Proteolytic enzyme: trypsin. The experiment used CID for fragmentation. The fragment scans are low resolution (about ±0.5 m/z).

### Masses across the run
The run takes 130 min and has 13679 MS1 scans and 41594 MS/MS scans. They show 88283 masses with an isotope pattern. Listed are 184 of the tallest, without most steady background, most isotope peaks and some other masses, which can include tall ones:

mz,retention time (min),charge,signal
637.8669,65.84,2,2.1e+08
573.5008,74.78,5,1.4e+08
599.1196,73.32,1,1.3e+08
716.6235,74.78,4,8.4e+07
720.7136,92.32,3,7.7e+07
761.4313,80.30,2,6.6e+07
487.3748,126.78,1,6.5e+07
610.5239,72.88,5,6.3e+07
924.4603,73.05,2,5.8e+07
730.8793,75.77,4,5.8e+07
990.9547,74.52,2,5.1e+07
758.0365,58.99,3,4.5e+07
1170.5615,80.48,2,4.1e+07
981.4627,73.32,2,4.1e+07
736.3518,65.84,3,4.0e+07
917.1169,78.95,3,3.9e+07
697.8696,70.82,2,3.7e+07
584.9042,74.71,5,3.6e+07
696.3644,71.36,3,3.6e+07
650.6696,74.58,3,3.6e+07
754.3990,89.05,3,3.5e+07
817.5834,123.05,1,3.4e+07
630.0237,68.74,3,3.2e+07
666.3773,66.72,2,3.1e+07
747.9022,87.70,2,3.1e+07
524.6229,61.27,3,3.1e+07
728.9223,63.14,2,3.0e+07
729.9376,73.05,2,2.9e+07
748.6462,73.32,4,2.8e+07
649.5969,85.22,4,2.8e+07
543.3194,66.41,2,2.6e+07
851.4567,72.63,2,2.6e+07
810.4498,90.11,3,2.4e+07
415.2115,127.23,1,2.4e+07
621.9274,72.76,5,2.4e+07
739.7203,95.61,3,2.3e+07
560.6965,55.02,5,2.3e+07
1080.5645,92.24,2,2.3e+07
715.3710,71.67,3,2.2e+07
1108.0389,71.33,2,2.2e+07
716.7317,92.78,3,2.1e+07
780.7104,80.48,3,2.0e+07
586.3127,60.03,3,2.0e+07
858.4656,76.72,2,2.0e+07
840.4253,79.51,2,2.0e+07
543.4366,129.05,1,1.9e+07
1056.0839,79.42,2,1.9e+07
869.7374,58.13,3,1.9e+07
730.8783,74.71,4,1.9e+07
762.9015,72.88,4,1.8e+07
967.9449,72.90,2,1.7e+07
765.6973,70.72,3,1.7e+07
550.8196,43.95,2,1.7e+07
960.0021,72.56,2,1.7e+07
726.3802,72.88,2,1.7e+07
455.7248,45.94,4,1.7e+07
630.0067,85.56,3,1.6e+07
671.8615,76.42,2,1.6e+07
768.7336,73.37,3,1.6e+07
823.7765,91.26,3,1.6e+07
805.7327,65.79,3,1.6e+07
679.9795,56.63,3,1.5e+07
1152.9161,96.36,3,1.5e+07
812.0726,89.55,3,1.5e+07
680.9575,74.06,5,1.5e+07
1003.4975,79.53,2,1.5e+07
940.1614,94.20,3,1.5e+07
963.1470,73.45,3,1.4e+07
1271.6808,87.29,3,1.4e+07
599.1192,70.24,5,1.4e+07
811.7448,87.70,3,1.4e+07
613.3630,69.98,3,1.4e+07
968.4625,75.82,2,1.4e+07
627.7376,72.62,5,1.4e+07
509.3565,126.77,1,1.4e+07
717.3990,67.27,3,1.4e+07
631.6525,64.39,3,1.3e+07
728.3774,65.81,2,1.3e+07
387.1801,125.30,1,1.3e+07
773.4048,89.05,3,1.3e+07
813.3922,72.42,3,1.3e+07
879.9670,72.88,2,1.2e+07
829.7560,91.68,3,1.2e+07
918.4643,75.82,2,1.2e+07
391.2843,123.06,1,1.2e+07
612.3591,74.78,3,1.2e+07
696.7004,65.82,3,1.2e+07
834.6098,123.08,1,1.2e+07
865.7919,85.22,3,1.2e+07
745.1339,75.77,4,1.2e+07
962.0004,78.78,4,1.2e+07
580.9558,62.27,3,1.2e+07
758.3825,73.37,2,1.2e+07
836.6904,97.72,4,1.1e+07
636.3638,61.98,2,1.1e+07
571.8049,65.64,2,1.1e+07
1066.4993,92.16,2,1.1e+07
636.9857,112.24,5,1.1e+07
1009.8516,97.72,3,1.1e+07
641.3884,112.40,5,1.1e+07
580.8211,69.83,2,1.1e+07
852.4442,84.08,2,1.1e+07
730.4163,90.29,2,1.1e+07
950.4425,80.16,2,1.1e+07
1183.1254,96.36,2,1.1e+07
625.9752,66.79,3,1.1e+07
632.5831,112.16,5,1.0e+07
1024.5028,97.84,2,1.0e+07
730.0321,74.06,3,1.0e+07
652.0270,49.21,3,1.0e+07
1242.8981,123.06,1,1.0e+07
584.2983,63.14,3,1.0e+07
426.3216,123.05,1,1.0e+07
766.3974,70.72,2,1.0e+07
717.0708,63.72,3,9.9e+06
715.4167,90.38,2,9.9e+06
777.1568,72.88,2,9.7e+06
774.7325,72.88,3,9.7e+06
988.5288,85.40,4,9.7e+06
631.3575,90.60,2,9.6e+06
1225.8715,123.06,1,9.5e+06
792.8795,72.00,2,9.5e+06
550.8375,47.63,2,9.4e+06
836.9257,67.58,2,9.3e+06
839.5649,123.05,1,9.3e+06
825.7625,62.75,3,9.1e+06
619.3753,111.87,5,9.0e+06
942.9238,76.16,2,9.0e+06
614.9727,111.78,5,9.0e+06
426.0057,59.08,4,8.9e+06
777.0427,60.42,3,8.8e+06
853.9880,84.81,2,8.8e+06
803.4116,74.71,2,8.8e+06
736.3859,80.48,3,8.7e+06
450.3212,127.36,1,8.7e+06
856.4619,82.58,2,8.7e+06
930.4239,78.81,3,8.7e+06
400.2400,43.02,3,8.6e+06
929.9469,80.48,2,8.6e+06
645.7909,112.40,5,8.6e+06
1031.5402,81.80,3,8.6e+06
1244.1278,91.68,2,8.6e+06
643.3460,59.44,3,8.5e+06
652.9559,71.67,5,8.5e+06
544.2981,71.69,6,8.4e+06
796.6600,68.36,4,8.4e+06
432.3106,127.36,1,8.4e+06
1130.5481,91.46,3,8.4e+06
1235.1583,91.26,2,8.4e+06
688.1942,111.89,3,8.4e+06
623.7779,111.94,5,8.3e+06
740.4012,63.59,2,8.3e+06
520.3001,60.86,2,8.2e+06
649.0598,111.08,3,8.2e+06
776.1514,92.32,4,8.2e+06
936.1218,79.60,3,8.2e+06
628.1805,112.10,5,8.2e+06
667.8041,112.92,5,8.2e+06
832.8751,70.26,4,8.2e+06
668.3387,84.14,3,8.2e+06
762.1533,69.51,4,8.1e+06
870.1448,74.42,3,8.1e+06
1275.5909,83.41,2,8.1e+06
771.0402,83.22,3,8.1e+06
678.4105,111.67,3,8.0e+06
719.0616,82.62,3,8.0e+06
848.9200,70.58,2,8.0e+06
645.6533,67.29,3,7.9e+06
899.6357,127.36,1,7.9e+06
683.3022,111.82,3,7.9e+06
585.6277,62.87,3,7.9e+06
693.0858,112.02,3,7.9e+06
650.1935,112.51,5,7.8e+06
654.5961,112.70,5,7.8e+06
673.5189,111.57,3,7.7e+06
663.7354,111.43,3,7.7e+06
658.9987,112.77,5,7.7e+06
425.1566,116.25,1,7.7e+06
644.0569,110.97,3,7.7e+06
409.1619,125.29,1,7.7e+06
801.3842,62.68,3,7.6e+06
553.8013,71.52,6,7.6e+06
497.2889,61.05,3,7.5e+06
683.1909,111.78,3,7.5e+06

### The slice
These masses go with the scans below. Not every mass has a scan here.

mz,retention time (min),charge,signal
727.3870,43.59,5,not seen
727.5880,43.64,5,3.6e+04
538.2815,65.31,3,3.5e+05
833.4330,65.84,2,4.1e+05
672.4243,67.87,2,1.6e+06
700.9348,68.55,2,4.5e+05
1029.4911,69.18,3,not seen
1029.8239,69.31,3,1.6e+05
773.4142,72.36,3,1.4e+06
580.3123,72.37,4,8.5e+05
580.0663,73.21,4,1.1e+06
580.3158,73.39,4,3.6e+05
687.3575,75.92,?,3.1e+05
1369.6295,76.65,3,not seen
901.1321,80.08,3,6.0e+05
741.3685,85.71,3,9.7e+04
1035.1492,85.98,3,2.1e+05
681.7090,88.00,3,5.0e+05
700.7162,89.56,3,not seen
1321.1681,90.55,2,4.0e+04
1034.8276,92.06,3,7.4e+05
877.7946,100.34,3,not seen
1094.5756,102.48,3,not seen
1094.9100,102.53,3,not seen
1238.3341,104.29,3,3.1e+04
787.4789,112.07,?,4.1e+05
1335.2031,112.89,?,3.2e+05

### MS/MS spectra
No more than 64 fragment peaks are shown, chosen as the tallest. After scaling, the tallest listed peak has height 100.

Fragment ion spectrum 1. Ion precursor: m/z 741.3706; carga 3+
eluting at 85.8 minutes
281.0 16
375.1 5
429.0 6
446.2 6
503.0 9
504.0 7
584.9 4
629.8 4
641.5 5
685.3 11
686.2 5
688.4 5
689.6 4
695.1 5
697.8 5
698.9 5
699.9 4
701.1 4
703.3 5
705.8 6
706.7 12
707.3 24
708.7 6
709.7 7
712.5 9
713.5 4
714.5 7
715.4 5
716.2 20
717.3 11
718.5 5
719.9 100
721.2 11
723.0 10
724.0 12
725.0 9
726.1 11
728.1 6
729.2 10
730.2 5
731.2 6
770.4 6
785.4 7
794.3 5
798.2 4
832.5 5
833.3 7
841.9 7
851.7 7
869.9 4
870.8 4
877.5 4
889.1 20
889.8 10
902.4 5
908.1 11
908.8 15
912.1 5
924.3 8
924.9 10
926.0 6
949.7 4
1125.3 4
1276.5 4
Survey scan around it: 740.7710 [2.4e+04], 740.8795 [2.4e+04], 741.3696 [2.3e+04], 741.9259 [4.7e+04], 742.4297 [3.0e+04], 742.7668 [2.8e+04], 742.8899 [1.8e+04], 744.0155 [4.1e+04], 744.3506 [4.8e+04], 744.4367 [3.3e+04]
Matches:
1. [Gln->pyro-Glu]-QLQESLAHLSSVEEELAEAR: probable, 90%
Labelled peaks:
y3	375.1
y4	446.2
y6	688.4
b15^2+	832.5
b16^2+	889.1
b17^2+	924.9

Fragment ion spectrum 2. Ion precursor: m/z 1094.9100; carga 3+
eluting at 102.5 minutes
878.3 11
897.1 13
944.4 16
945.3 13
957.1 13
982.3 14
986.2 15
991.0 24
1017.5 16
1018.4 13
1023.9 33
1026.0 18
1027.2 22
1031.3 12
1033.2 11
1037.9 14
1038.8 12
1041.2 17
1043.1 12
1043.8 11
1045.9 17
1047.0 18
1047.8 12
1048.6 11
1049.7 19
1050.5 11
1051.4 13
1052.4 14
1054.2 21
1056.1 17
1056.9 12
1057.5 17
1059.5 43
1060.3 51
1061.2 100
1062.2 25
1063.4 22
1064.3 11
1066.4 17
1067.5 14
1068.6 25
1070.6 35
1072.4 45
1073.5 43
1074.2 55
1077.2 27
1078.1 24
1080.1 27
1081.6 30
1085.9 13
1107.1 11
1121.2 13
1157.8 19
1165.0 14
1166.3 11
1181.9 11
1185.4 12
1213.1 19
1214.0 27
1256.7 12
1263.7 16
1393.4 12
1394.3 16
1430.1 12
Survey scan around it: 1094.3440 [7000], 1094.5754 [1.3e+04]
Matches: no reliable match

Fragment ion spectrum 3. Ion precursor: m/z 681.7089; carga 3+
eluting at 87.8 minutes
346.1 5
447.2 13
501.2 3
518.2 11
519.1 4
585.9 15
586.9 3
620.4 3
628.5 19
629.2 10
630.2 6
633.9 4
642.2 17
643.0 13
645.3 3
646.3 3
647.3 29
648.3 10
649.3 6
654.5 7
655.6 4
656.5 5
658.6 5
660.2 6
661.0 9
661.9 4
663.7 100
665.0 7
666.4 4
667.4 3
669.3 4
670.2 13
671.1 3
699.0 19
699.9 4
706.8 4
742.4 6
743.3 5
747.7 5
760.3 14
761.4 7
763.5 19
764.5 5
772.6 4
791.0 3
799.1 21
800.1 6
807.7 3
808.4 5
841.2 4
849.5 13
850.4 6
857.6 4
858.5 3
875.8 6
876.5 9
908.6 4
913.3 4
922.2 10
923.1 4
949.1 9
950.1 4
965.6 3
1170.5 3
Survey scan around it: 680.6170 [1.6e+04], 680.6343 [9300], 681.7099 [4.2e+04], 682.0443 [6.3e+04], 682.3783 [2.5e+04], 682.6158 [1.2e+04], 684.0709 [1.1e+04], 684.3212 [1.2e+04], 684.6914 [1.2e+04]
Matches:
1. LSEVANLWKELLEATAQK: confident, 99%
Labelled peaks:
y3	346.1
y4	447.2
y5	518.2
y5 iso1	519.1
b10^2+	585.9
b11^2+	642.2
y6	647.3
y6 iso1	648.3
b12^2+	699.0
y7-18	742.4
y7	760.3
y7 iso1	761.4
b13^2+ or y13-18^2+	763.5
b14^2+ or y14-18^2+	799.1
b15^2+	849.5
y15^2+	857.6
y16^2+	922.2
b17^2+	949.1
y17^2+	965.6
b10	1170.5

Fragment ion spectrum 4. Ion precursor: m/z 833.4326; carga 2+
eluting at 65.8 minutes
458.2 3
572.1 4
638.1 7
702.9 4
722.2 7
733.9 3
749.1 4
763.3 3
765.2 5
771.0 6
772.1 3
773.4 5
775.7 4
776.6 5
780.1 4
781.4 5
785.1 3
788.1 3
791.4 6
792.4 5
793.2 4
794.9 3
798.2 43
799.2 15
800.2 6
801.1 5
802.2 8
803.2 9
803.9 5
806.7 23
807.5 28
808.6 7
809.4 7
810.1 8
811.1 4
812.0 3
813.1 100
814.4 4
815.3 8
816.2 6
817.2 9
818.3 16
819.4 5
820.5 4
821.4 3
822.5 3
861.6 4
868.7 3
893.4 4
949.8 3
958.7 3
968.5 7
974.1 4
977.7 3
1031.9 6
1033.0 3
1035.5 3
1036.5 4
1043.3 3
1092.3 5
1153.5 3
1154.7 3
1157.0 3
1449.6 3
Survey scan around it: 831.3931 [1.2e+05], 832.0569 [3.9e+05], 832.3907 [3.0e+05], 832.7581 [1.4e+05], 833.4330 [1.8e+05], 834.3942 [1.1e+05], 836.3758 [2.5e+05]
Matches:
1. [Carbamidomethyl]-AAALEFLNRFEEAK: unlikely, 25%
2. something else: likely, 75%
Labelled peaks:
y4-18	458.2
b7	773.4
y7	893.4
y9	1153.5

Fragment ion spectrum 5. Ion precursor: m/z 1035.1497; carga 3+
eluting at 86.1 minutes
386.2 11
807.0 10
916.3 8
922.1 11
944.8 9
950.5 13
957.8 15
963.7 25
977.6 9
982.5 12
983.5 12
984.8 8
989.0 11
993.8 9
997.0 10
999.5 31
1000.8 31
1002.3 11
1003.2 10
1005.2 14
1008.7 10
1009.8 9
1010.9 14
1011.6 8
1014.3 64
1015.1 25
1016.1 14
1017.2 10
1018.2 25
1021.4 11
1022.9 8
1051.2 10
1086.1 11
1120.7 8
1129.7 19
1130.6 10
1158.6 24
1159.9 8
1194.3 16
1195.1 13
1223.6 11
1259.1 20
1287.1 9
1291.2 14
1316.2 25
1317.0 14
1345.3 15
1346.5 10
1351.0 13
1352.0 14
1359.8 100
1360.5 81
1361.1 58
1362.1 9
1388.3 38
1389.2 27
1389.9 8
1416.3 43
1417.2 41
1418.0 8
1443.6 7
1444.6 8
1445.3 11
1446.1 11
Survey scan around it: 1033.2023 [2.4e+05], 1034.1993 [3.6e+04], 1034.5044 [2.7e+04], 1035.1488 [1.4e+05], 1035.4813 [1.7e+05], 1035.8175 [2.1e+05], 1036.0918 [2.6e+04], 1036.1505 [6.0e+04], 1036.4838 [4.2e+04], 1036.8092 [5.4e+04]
Matches:
1. [Carbamidomethyl]-TNISDEESEQATEMLVHNAQNLMQSVK: unlikely, 30%
2. something else: likely, 70%
Labelled peaks:
b3	386.2
y14^2+	807.0
b8-17	916.3
y16^2+	922.1
y17^2+	957.8
b17-18^2+	977.6
y19^2+	1086.1
y20^2+	1129.7
y21^2+	1194.3
y23^2+	1316.2
y24^2+	1359.8
y25^2+	1416.3

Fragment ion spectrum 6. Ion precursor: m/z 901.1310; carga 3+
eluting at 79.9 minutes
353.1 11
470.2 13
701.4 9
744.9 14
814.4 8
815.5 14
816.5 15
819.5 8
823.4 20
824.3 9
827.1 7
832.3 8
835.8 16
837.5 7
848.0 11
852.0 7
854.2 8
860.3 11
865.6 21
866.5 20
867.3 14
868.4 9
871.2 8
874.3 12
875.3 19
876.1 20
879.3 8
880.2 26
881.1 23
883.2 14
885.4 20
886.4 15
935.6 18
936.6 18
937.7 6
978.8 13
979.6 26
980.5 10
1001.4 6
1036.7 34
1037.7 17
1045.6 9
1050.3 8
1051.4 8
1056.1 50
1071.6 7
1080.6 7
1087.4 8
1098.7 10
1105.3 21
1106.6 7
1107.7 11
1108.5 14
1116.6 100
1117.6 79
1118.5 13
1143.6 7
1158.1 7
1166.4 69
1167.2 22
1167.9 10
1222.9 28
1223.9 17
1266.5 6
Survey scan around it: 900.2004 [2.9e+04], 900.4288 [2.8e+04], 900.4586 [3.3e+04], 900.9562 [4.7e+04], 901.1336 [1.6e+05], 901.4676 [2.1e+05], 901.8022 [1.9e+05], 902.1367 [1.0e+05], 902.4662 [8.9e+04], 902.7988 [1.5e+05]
Matches:
1. [Carbamidomethyl]-LSLVC[Carbamidomethyl]DSAPGPITMDLTGDLEALKK: unlikely, 35%
2. something else: likely, 65%
Labelled peaks:
b3-18	353.1
b4	470.2
y6	701.4
y21^3+	744.9
y7	816.5
y15^2+	823.4
b7	832.3
b8-18	885.4
y18^2+	935.6
b19^2+	1001.4
y20^2+	1036.7
y21^2+	1116.6
y22^2+	1166.4
y23^2+	1222.9
y24^2+	1266.5

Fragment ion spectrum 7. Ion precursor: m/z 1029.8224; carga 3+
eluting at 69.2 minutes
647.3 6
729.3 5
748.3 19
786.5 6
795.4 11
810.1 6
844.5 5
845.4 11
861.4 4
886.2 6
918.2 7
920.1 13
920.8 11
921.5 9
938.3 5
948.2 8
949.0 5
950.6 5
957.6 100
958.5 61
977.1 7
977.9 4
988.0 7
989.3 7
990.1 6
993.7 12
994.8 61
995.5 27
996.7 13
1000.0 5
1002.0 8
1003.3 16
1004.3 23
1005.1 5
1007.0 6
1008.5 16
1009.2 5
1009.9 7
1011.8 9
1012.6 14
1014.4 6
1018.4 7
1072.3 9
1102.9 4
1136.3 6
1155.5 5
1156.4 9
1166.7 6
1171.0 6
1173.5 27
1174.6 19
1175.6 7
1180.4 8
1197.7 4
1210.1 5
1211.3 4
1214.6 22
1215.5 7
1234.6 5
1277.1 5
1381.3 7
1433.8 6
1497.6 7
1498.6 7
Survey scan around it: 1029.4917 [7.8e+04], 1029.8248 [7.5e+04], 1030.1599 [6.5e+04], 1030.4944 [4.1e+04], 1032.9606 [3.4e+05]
Matches:
1. NLVSWESQTQPQVQVQDEEITEDDLR via the M+1 peak: likely, 70%
2. NLVSWESQTQPQVQVQ[Deamidated]DEEITEDDLR: unlikely, 5%
3. something else: unlikely, 25%
Labelled peaks (first sequence):
y5	647.3
b6	729.3
y6	748.3
y13^2+	795.4
y7	861.4
y16^2+	957.6
y17-18^2+	1012.6
y18^2+	1072.3
y19^2+	1136.3
b10-17	1156.4
b10	1173.5
b10 iso1	1174.6
y10	1234.6
b13	1497.6
b13 iso1	1498.6

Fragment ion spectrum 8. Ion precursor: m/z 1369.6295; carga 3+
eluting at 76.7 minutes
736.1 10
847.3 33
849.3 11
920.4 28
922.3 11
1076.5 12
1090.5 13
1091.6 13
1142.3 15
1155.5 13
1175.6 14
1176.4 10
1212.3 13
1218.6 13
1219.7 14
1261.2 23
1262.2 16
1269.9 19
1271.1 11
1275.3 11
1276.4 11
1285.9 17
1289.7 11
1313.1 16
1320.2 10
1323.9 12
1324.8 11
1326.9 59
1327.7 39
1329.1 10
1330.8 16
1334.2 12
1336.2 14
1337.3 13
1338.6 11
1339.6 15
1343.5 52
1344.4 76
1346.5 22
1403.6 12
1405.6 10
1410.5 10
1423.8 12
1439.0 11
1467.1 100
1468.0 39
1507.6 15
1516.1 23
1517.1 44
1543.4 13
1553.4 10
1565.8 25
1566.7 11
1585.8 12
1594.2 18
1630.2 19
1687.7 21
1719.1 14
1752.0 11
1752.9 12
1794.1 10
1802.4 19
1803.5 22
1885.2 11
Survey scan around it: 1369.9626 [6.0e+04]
Matches:
1. GILGYTEDQVVSC[Carbamidomethyl]DFNSNSH[Carbamidomethyl]SSTFDAGAGIALNDNFVK: possible, 45%
2. GILGYTEDQVVSC[Carbamidomethyl]DFNSNSHSSTFD[Carbamidomethyl]AGAGIALNDNFVK: unlikely, 25%
3. something else: unlikely, 30%
The fragments leave the site open.
Labelled peaks (first sequence):
b8 or y7	849.3
y8	920.4
b10	1076.5
y10	1090.5
y22^2+	1155.5
b11	1175.6
b11 iso1	1176.4
y23^2+	1212.3
y12	1218.6
y24^2+	1285.9
y13	1289.7
y36^3+	1313.1
y25^2+	1343.5
b13-17	1405.6
y27^2+	1467.1
y28^2+	1516.1
y29^2+	1565.8
b30^2+	1594.2
b31^2+ or y30^2+	1630.2
y31^2+	1687.7
y32^2+	1752.0
y33^2+	1802.4

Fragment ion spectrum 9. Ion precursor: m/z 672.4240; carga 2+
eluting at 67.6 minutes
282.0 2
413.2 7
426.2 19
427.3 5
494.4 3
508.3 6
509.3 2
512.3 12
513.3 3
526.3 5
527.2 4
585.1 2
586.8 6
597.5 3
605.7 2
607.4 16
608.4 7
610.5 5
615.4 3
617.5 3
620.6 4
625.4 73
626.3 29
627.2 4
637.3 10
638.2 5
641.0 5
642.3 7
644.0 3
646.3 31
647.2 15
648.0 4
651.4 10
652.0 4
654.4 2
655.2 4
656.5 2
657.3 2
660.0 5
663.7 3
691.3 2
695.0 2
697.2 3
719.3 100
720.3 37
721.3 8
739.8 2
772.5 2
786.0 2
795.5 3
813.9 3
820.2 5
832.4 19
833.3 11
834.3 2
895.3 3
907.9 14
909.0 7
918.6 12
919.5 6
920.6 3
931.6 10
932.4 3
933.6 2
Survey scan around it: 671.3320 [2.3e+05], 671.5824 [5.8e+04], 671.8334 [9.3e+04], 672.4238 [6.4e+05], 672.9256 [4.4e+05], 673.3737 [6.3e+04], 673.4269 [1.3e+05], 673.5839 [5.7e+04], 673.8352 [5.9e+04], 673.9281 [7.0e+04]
Matches:
1. VSLLVLPPVPGPR: probable, 90%
Labelled peaks:
b3-18	282.0
b4	413.2
y4	426.2
y4 iso1	427.3
y5-17	508.3
y5-17 iso1	509.3
b5	512.3
b5 iso1	513.3
b6-18	607.4
b6-18 iso1	608.4
b6	625.4
b6 iso1	626.3
y7	719.3
y7 iso1	720.3
y8	832.4
y8 iso1	833.3
b9	918.6
b9 iso1	919.5
y9	931.6
y9 iso1	932.4

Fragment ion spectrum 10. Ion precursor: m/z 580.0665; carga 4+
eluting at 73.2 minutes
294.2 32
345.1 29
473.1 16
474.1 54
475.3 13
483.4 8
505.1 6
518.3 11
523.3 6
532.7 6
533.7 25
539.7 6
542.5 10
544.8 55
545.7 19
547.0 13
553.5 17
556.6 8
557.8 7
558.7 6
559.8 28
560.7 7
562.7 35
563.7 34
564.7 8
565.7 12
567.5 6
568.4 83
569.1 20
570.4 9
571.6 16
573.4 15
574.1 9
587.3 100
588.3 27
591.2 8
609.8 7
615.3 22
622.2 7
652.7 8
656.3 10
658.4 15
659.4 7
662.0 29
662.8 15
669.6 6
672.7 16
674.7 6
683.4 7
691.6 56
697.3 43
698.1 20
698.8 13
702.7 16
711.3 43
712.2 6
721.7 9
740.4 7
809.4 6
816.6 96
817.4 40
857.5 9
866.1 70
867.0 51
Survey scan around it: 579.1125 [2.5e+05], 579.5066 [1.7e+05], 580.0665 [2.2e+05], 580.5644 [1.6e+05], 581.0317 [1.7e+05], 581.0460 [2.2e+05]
Matches:
1. LDPHLVLDQLRC[Carbamidomethyl]NGVLEGIR: probable, 90%
Labelled peaks:
y5^2+	294.2
y3	345.1
y4	474.1
y4 iso1	475.3
b14^3+	544.8
y5	587.3
y5 iso1	588.3
y18^3+	697.3
b14^2+	816.6
y8	857.5
b15^2+	866.1

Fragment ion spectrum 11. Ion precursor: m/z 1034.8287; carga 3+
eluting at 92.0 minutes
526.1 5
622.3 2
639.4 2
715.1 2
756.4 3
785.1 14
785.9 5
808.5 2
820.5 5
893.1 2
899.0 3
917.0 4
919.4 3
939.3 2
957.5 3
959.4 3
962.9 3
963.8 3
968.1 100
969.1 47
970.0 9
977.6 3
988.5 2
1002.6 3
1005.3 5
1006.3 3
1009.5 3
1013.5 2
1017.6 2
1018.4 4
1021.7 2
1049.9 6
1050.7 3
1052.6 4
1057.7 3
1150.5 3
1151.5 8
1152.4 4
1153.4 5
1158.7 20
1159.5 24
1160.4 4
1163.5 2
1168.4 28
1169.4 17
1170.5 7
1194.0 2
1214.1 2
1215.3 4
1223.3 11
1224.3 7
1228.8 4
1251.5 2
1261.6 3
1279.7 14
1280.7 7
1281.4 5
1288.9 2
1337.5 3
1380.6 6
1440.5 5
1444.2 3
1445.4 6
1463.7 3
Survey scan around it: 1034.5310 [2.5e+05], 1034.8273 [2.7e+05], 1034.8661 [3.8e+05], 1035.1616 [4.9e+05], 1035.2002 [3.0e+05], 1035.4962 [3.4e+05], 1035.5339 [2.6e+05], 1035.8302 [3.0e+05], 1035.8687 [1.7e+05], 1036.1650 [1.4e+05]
Matches:
1. [Carbamidomethyl]-SDLFQEDLYPPTAGPDPALTAEEWLGGR: unlikely, 30%
2. something else: likely, 70%
Labelled peaks:
y14^2+	756.4
y15^2+	785.1
y16^2+	820.5
y19^2+	968.1
y9	1018.4
b9-18	1150.5
b9-17	1151.5
b9-17 iso1	1152.4
b9	1168.4
b9 iso1	1169.4
b12	1463.7

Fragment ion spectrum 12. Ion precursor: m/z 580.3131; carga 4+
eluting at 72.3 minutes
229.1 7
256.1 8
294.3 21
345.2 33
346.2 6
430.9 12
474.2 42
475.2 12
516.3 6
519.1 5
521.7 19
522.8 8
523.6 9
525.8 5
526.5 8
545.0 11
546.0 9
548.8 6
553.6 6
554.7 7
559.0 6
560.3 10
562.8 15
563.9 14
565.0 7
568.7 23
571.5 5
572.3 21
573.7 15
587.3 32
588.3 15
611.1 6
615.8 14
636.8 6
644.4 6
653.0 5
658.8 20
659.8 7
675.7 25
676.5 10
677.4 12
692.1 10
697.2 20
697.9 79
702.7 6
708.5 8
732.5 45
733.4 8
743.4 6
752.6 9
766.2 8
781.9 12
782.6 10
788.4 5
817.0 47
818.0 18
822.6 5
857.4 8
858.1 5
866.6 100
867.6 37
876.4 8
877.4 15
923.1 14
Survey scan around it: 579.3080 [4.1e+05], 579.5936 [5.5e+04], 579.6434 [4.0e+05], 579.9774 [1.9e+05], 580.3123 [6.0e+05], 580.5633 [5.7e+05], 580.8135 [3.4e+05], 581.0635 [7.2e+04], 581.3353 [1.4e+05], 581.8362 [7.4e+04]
Against scan 10, the neutral mass is about 0.99 Da heavier. The peaks in common include that scan's b14^2+, b14^3+, b15^2+, y3, y4, y5 and y5^2+.
Matches:
1. LDPHLVLDQLRC[Carbamidomethyl]N[Deamidated]GVLEGIR: probable, 85%
2. something else: unlikely, 15%
Labelled peaks:
b2	229.1
y5^2+	294.3
y3	345.2
y4	474.2
y4 iso1	475.2
b9^2+	516.3
b14^3+	545.0
y5	587.3
y5 iso1	588.3
b16^3+	615.8
y11^2+	644.4
b17^3+	658.8
y12^2+	708.5
y7	743.4
y13^2+	766.2
b14^2+	817.0
y14^2+	822.6
b15-18^2+	857.4
b15^2+	866.6
b16^2+	923.1

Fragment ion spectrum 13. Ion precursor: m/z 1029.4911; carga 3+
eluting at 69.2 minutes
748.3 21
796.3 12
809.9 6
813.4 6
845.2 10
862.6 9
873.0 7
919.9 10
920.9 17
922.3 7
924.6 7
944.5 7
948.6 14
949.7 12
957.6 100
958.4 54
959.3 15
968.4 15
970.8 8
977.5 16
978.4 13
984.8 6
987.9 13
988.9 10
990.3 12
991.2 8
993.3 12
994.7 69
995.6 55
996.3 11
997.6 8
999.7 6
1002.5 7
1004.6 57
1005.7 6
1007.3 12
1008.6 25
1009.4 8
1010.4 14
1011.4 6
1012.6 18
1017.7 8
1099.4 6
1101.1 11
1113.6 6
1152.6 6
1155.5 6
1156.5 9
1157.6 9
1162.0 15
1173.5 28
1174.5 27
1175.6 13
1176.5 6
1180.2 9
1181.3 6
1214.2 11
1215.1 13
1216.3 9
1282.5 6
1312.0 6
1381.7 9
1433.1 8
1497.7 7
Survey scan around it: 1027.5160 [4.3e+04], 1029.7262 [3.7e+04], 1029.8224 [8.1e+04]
Matches:
1. NLVSWESQTQPQVQVQDEEITEDDLR: possible, 60%
2. something else: possible, 40%
Labelled peaks:
y6	748.3
b14^2+	813.4
y14^2+	845.2
b8	944.5
y16^2+	957.6
y8	990.3
y8 iso1	991.2
b19^2+	1113.6
b10-18	1155.5
b10-17	1156.5
b10	1173.5
b12-17	1381.7
b13	1497.7

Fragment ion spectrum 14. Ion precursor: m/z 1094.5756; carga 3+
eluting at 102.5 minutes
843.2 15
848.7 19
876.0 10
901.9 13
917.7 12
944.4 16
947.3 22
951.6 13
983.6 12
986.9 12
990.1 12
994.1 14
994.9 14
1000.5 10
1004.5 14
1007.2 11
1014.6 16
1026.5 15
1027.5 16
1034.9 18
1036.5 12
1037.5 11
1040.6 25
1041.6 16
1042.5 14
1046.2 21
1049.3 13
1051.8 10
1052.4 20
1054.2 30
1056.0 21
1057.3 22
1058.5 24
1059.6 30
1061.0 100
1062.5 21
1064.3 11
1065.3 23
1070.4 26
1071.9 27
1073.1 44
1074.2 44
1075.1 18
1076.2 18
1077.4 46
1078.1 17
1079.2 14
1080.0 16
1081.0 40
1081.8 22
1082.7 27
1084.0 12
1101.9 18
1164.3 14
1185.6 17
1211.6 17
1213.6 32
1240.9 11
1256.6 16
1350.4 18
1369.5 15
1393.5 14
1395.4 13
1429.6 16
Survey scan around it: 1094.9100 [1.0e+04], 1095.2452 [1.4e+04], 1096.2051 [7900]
Matches:
1. LPSQASSSVGAGSAAELVYHLAGALGTELQGLAR: probable, 90%
Labelled peaks:
y9	944.4
b22^2+	1049.3
y21^2+	1077.4
y12	1185.6
y25^2+	1213.6
y13	1256.6
y29^2+	1393.5

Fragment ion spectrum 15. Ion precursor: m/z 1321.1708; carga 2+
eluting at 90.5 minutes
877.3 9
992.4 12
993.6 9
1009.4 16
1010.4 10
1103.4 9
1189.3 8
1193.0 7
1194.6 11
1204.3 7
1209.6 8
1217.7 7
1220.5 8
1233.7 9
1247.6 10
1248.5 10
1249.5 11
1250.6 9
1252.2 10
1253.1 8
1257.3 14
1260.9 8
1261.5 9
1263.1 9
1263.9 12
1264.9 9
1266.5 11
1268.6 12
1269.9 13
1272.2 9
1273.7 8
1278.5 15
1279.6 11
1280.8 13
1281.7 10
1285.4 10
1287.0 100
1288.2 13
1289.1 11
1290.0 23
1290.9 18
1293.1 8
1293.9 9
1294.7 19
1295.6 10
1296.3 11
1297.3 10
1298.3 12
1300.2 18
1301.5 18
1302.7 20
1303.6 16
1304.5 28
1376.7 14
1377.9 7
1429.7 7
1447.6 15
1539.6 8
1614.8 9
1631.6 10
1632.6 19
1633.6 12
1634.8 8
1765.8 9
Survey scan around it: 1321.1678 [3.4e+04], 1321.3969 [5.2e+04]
Matches:
1. QNLLQAAGNVGQASGELLQQIGESDT: possible, 60%
2. something else: possible, 40%
Labelled peaks:
y8	877.3
b10-17	992.4
b10	1009.4
b10 iso1	1010.4
y10	1103.4
b12	1194.6
b13-18	1247.6
y13	1376.7
y14-18	1429.7
y14	1447.6
y16	1632.6
y16 iso1	1633.6
b17-17	1634.8

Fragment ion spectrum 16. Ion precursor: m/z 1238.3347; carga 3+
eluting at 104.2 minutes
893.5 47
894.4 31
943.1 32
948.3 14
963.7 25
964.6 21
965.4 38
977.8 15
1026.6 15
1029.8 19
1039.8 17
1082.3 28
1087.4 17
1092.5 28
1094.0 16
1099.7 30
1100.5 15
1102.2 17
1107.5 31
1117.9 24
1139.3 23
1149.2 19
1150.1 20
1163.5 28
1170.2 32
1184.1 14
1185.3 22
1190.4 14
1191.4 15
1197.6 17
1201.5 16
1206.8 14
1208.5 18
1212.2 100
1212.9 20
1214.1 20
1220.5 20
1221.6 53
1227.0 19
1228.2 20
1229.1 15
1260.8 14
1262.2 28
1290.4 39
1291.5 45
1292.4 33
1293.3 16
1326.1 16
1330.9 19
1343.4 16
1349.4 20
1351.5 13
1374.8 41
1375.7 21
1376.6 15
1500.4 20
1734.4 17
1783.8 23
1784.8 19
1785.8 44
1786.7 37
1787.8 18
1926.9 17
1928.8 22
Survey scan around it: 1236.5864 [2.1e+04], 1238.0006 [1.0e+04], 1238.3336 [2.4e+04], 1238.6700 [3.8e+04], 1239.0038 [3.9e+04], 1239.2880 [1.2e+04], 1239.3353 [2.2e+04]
Matches:
1. ASHIQLDSLPEVPLLVDVPC[Carbamidomethyl]LSAQ[Deamidated]LDDSILNIVK: unlikely, 35%
2. ASHIQLDSLPEVPLLVDVPC[Carbamidomethyl]LSAQLDDSILN[Deamidated]IVK: unlikely, 30%
3. ASHIQLDSLPEVPLLVDVPC[Carbamidomethyl]LSAQLDDSILNIVK via the M+1 peak: unlikely, 20%
4. something else: unlikely, 15%
Labelled peaks (first sequence):
y17^2+	943.1
b9-17	948.3
b9	965.4
b20^2+	1092.5
y20^2+	1107.5
b21^2+	1149.2
y21^2+ or a11	1163.5
b11	1191.4
y22^2+	1212.2
b23^2+	1228.2
b12	1290.4
y24^2+	1326.1
b25^2+	1349.4
y25^2+	1374.8
b32^2+	1734.4
b33^2+	1783.8
b18	1926.9

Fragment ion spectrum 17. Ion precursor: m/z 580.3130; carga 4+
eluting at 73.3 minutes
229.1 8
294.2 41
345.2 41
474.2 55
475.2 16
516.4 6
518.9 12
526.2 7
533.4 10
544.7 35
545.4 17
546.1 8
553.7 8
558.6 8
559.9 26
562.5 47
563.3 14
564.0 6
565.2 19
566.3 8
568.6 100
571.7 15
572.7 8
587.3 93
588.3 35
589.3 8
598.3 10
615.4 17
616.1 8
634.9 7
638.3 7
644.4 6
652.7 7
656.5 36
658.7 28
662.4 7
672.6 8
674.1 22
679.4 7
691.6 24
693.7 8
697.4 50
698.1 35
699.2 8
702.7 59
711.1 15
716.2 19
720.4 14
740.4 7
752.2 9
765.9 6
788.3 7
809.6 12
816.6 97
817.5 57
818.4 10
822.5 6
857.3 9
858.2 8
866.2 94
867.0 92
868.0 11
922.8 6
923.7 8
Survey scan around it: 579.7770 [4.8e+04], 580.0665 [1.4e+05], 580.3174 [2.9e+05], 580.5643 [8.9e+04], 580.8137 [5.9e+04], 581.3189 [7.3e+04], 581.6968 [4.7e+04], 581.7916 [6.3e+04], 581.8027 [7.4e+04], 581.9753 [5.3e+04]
Same precursor as scan 12. Recurring here: that scan's b15^2+, y3, y4, y5, y5^2+, y11^2+, y13^2+ and y14^2+.
Matches:
1. LDPHLVLDQLRC[Carbamidomethyl]N[Deamidated]GVLEGIR: likely, 80%
2. LDPHLVLDQLR[Deamidated]C[Carbamidomethyl]NGVLEGIR: unlikely, 15%
The fragments leave the site open.
Labelled peaks (first sequence):
b2	229.1
y5^2+	294.2
y3	345.2
y4	474.2
y4 iso1	475.2
b9^2+	516.4
b10-18^2+	564.0
y5	587.3
y5 iso1	588.3
y11^2+	644.4
y18^3+	697.4
y13^2+	765.9
y14^2+	822.5
b15^2+	866.2

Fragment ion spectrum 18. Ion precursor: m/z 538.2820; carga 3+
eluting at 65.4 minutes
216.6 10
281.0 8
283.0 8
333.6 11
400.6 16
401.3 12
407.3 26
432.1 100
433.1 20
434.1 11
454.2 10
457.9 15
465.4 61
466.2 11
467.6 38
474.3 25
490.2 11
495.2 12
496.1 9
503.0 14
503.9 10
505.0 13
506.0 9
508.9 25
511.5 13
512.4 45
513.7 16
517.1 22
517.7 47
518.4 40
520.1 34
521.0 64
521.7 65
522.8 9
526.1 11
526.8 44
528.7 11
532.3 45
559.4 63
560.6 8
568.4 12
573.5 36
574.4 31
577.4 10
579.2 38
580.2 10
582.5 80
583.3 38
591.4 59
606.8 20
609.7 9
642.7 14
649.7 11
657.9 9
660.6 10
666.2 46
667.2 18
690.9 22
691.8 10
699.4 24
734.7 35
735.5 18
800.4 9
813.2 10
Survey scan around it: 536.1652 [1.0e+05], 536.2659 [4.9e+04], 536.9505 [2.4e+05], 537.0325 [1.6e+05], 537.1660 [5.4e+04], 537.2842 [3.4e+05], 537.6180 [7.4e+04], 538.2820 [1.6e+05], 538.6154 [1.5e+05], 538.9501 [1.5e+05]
Matches:
1. [Carbamidomethyl]-KLPVGFTFSFPC[Carbamidomethyl]R: possible, 55%
2. K[Carbamidomethyl]LPVGFTFSFPC[Carbamidomethyl]R: unlikely, 10%
3. something else: unlikely, 35%
The fragments leave the site open.
Labelled peaks (first sequence):
b7^2+	400.6
y6^2+	407.3
y3	432.1
y3 iso1	433.1
y7^2+	457.9
b8^2+	474.3
b4	495.2
b9^2+	517.7
p-18^3+	532.3
y4	579.2
y4 iso1	580.2
b10^2+	591.4
y11^2+	657.9
y5	666.2
y5 iso1	667.2
b6	699.4
b7	800.4
y6	813.2

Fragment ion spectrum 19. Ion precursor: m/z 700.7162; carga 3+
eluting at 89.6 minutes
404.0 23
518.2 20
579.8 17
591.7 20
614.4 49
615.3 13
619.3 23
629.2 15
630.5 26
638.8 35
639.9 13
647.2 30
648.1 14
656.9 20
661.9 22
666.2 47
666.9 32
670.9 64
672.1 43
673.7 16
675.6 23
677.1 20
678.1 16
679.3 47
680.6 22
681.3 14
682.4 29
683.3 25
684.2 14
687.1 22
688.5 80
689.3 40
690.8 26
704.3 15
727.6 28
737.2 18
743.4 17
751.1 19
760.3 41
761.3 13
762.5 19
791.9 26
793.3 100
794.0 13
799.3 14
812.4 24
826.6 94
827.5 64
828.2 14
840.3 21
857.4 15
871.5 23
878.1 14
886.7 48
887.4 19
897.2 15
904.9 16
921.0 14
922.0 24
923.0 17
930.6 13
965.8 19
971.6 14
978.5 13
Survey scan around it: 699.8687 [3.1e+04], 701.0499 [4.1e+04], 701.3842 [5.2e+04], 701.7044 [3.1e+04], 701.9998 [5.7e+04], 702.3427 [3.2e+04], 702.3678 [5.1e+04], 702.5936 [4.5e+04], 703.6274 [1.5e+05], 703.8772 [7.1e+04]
Against scan 3, this peptide measures about 57.02 Da heavier. Recurring here: scan 3's y5, y6, y7, y15^2+ and y16^2+. Shifted by that mass, divided by the ion's charge: scan 3's b10^2+ to 614.4, b11^2+ to 670.9, b12^2+ to 727.6, b15^2+ to 878.1.
Matches:
1. [Carbamidomethyl]-LSEVANLWKELLEATAQK: likely, 70%
2. something else: unlikely, 30%
Labelled peaks:
y5	518.2
b10^2+	614.4
y6	647.2
y6 iso1	648.1
b11^2+	670.9
b12^2+	727.6
y7	760.3
y7 iso1	761.3
b13^2+	791.9
y15^2+	857.4
b15^2+	878.1
y16^2+	922.0

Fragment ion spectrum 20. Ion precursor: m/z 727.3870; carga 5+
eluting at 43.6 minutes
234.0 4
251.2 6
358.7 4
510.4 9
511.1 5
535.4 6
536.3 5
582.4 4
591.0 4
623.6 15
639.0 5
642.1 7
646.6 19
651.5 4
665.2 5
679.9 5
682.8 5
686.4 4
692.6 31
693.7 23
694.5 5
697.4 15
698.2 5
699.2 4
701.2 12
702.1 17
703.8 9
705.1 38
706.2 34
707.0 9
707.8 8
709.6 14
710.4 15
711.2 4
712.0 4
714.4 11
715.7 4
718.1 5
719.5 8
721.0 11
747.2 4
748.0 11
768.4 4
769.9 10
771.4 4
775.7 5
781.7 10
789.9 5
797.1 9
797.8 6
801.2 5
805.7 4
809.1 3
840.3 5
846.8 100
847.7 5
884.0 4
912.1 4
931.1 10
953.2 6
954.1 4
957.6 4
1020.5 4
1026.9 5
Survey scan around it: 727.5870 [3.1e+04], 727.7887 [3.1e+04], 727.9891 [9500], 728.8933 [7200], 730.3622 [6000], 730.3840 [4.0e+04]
Matches:
1. LHNLNQESDLKTPGPKPGPAPPVPENELKPGFSK: probable, 90%
Labelled peaks:
b2	251.2
y9^2+	510.4
y5	535.4
y11^2+	623.6
b12^2+	697.4
y14^2+	769.9
b23^3+	797.1
y18^2+	931.1

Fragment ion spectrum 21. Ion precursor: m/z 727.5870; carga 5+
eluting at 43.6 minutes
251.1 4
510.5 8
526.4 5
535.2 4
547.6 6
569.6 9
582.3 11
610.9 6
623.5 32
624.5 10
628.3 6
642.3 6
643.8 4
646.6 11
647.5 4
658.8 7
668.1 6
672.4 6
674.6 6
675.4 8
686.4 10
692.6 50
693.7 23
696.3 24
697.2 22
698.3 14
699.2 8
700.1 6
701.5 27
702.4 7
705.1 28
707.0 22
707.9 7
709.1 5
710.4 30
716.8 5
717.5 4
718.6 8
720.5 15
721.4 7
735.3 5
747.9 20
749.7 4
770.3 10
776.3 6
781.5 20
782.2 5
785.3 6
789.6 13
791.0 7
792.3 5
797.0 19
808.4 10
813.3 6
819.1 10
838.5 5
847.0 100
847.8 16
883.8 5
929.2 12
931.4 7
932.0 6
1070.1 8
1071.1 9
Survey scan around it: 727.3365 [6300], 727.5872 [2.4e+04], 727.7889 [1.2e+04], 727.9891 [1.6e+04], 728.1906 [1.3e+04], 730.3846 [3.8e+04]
Matches:
1. LHNLNQESDLKTPGPKPGPAPPVPENELKPGFSK via the M+1 peak: likely, 80%
2. LHNLNQESDLKTPGPKPGPAPPVPEN[Deamidated]ELKPGFSK: unlikely, 5%
3. something else: unlikely, 15%
The 1 Da shift has two readings: isotope or deamidation.
Labelled peaks (first sequence):
b2	251.1
b9^2+	526.4
y5	535.2
y11^2+	623.5
y20^3+	696.3
b6	720.5
b23^3+	797.0
y27^3+	929.2

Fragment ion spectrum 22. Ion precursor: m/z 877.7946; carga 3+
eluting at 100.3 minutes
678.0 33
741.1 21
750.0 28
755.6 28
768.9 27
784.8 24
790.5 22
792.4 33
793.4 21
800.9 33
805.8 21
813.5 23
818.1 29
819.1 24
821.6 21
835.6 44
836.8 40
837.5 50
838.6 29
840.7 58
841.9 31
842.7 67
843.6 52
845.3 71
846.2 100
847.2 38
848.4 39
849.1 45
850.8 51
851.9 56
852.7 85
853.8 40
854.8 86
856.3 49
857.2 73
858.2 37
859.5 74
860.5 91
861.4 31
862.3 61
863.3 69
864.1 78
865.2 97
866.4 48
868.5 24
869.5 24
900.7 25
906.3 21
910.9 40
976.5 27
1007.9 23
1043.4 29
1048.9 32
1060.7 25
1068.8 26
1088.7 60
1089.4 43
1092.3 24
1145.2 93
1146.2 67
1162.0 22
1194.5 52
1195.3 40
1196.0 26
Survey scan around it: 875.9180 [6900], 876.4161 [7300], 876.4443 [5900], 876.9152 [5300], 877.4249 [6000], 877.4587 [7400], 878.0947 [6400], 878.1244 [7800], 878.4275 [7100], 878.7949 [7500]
Matches:
1. [Carbamidomethyl]-DAVIYPILVEFTREVEEEPGLR: unlikely, 25%
2. THAPANTPPSTTAPAAGPQPPAPLAAAR: unlikely, 10%
3. something else: likely, 65%
Another sequence also explains some of the peaks.
Labelled peaks (first sequence):
y14^2+	845.3
b14^2+	852.7
y18^2+	1088.7
y19^2+	1145.2

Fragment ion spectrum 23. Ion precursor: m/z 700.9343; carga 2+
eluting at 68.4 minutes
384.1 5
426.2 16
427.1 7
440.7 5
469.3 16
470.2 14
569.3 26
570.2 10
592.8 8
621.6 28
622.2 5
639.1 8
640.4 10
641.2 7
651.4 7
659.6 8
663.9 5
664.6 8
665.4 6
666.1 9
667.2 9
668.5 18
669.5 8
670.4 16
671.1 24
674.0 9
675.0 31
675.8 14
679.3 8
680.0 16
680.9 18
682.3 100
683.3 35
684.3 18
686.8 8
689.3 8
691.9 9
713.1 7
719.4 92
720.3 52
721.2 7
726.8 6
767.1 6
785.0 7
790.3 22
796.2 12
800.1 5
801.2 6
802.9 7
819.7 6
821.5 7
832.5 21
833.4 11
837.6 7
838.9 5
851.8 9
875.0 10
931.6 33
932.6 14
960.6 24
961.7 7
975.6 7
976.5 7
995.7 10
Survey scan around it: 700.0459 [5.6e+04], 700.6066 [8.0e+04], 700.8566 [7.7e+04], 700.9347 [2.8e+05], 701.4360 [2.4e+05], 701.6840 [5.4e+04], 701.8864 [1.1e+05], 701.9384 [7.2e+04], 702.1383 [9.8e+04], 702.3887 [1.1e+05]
Matches:
1. [Carbamidomethyl]-VSLLVLPPVPGPR: unlikely, 30%
2. something else: likely, 70%
Labelled peaks:
y4	426.2
b5	569.3
b5 iso1	570.2
y6	622.2
b6	682.3
b6 iso1	683.3
p-18^2+	691.9
y7	719.4
y7 iso1	720.3
y8	832.5
y8 iso1	833.4
y9	931.6
y9 iso1	932.6
b9	975.6

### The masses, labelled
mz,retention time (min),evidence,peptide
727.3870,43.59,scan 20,LHNLNQESDLKTPGPKPGPAPPVPENELKPGFSK
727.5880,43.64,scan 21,LHNLNQESDLKTPGPKPGPAPPVPENELKPGFSK via the M+1 peak (uncertain)
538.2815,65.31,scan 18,[Carbamidomethyl]-KLPVGFTFSFPC[Carbamidomethyl]R (uncertain)
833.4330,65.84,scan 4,[Carbamidomethyl]-AAALEFLNRFEEAK (only a guess)
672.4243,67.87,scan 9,VSLLVLPPVPGPR
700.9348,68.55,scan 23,[Carbamidomethyl]-VSLLVLPPVPGPR (only a guess)
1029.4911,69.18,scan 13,NLVSWESQTQPQVQVQDEEITEDDLR (uncertain)
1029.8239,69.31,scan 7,NLVSWESQTQPQVQVQDEEITEDDLR via the M+1 peak (uncertain)
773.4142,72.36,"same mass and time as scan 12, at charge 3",LDPHLVLDQLRC[Carbamidomethyl]N[Deamidated]GVLEGIR
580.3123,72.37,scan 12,LDPHLVLDQLRC[Carbamidomethyl]N[Deamidated]GVLEGIR
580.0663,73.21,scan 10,LDPHLVLDQLRC[Carbamidomethyl]NGVLEGIR
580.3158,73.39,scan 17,LDPHLVLDQLRC[Carbamidomethyl]N[Deamidated]GVLEGIR (site uncertain)
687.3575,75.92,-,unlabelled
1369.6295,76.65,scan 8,GILGYTEDQVVSC[Carbamidomethyl]DFNSNSH[Carbamidomethyl]SSTFDAGAGIALNDNFVK (only a guess)
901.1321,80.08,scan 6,[Carbamidomethyl]-LSLVC[Carbamidomethyl]DSAPGPITMDLTGDLEALKK (only a guess)
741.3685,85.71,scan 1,[Gln->pyro-Glu]-QLQESLAHLSSVEEELAEAR
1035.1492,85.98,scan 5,[Carbamidomethyl]-TNISDEESEQATEMLVHNAQNLMQSVK (only a guess)
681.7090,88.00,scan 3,LSEVANLWKELLEATAQK
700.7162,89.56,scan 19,[Carbamidomethyl]-LSEVANLWKELLEATAQK (uncertain)
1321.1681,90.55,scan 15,QNLLQAAGNVGQASGELLQQIGESDT (uncertain)
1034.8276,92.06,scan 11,[Carbamidomethyl]-SDLFQEDLYPPTAGPDPALTAEEWLGGR (only a guess)
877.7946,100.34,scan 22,[Carbamidomethyl]-DAVIYPILVEFTREVEEEPGLR (only a guess)
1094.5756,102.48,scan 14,LPSQASSSVGAGSAAELVYHLAGALGTELQGLAR
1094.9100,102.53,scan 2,unlabelled
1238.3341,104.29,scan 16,ASHIQLDSLPEVPLLVDVPC[Carbamidomethyl]LSAQ[Deamidated]LDDSILNIVK (modification uncertain)
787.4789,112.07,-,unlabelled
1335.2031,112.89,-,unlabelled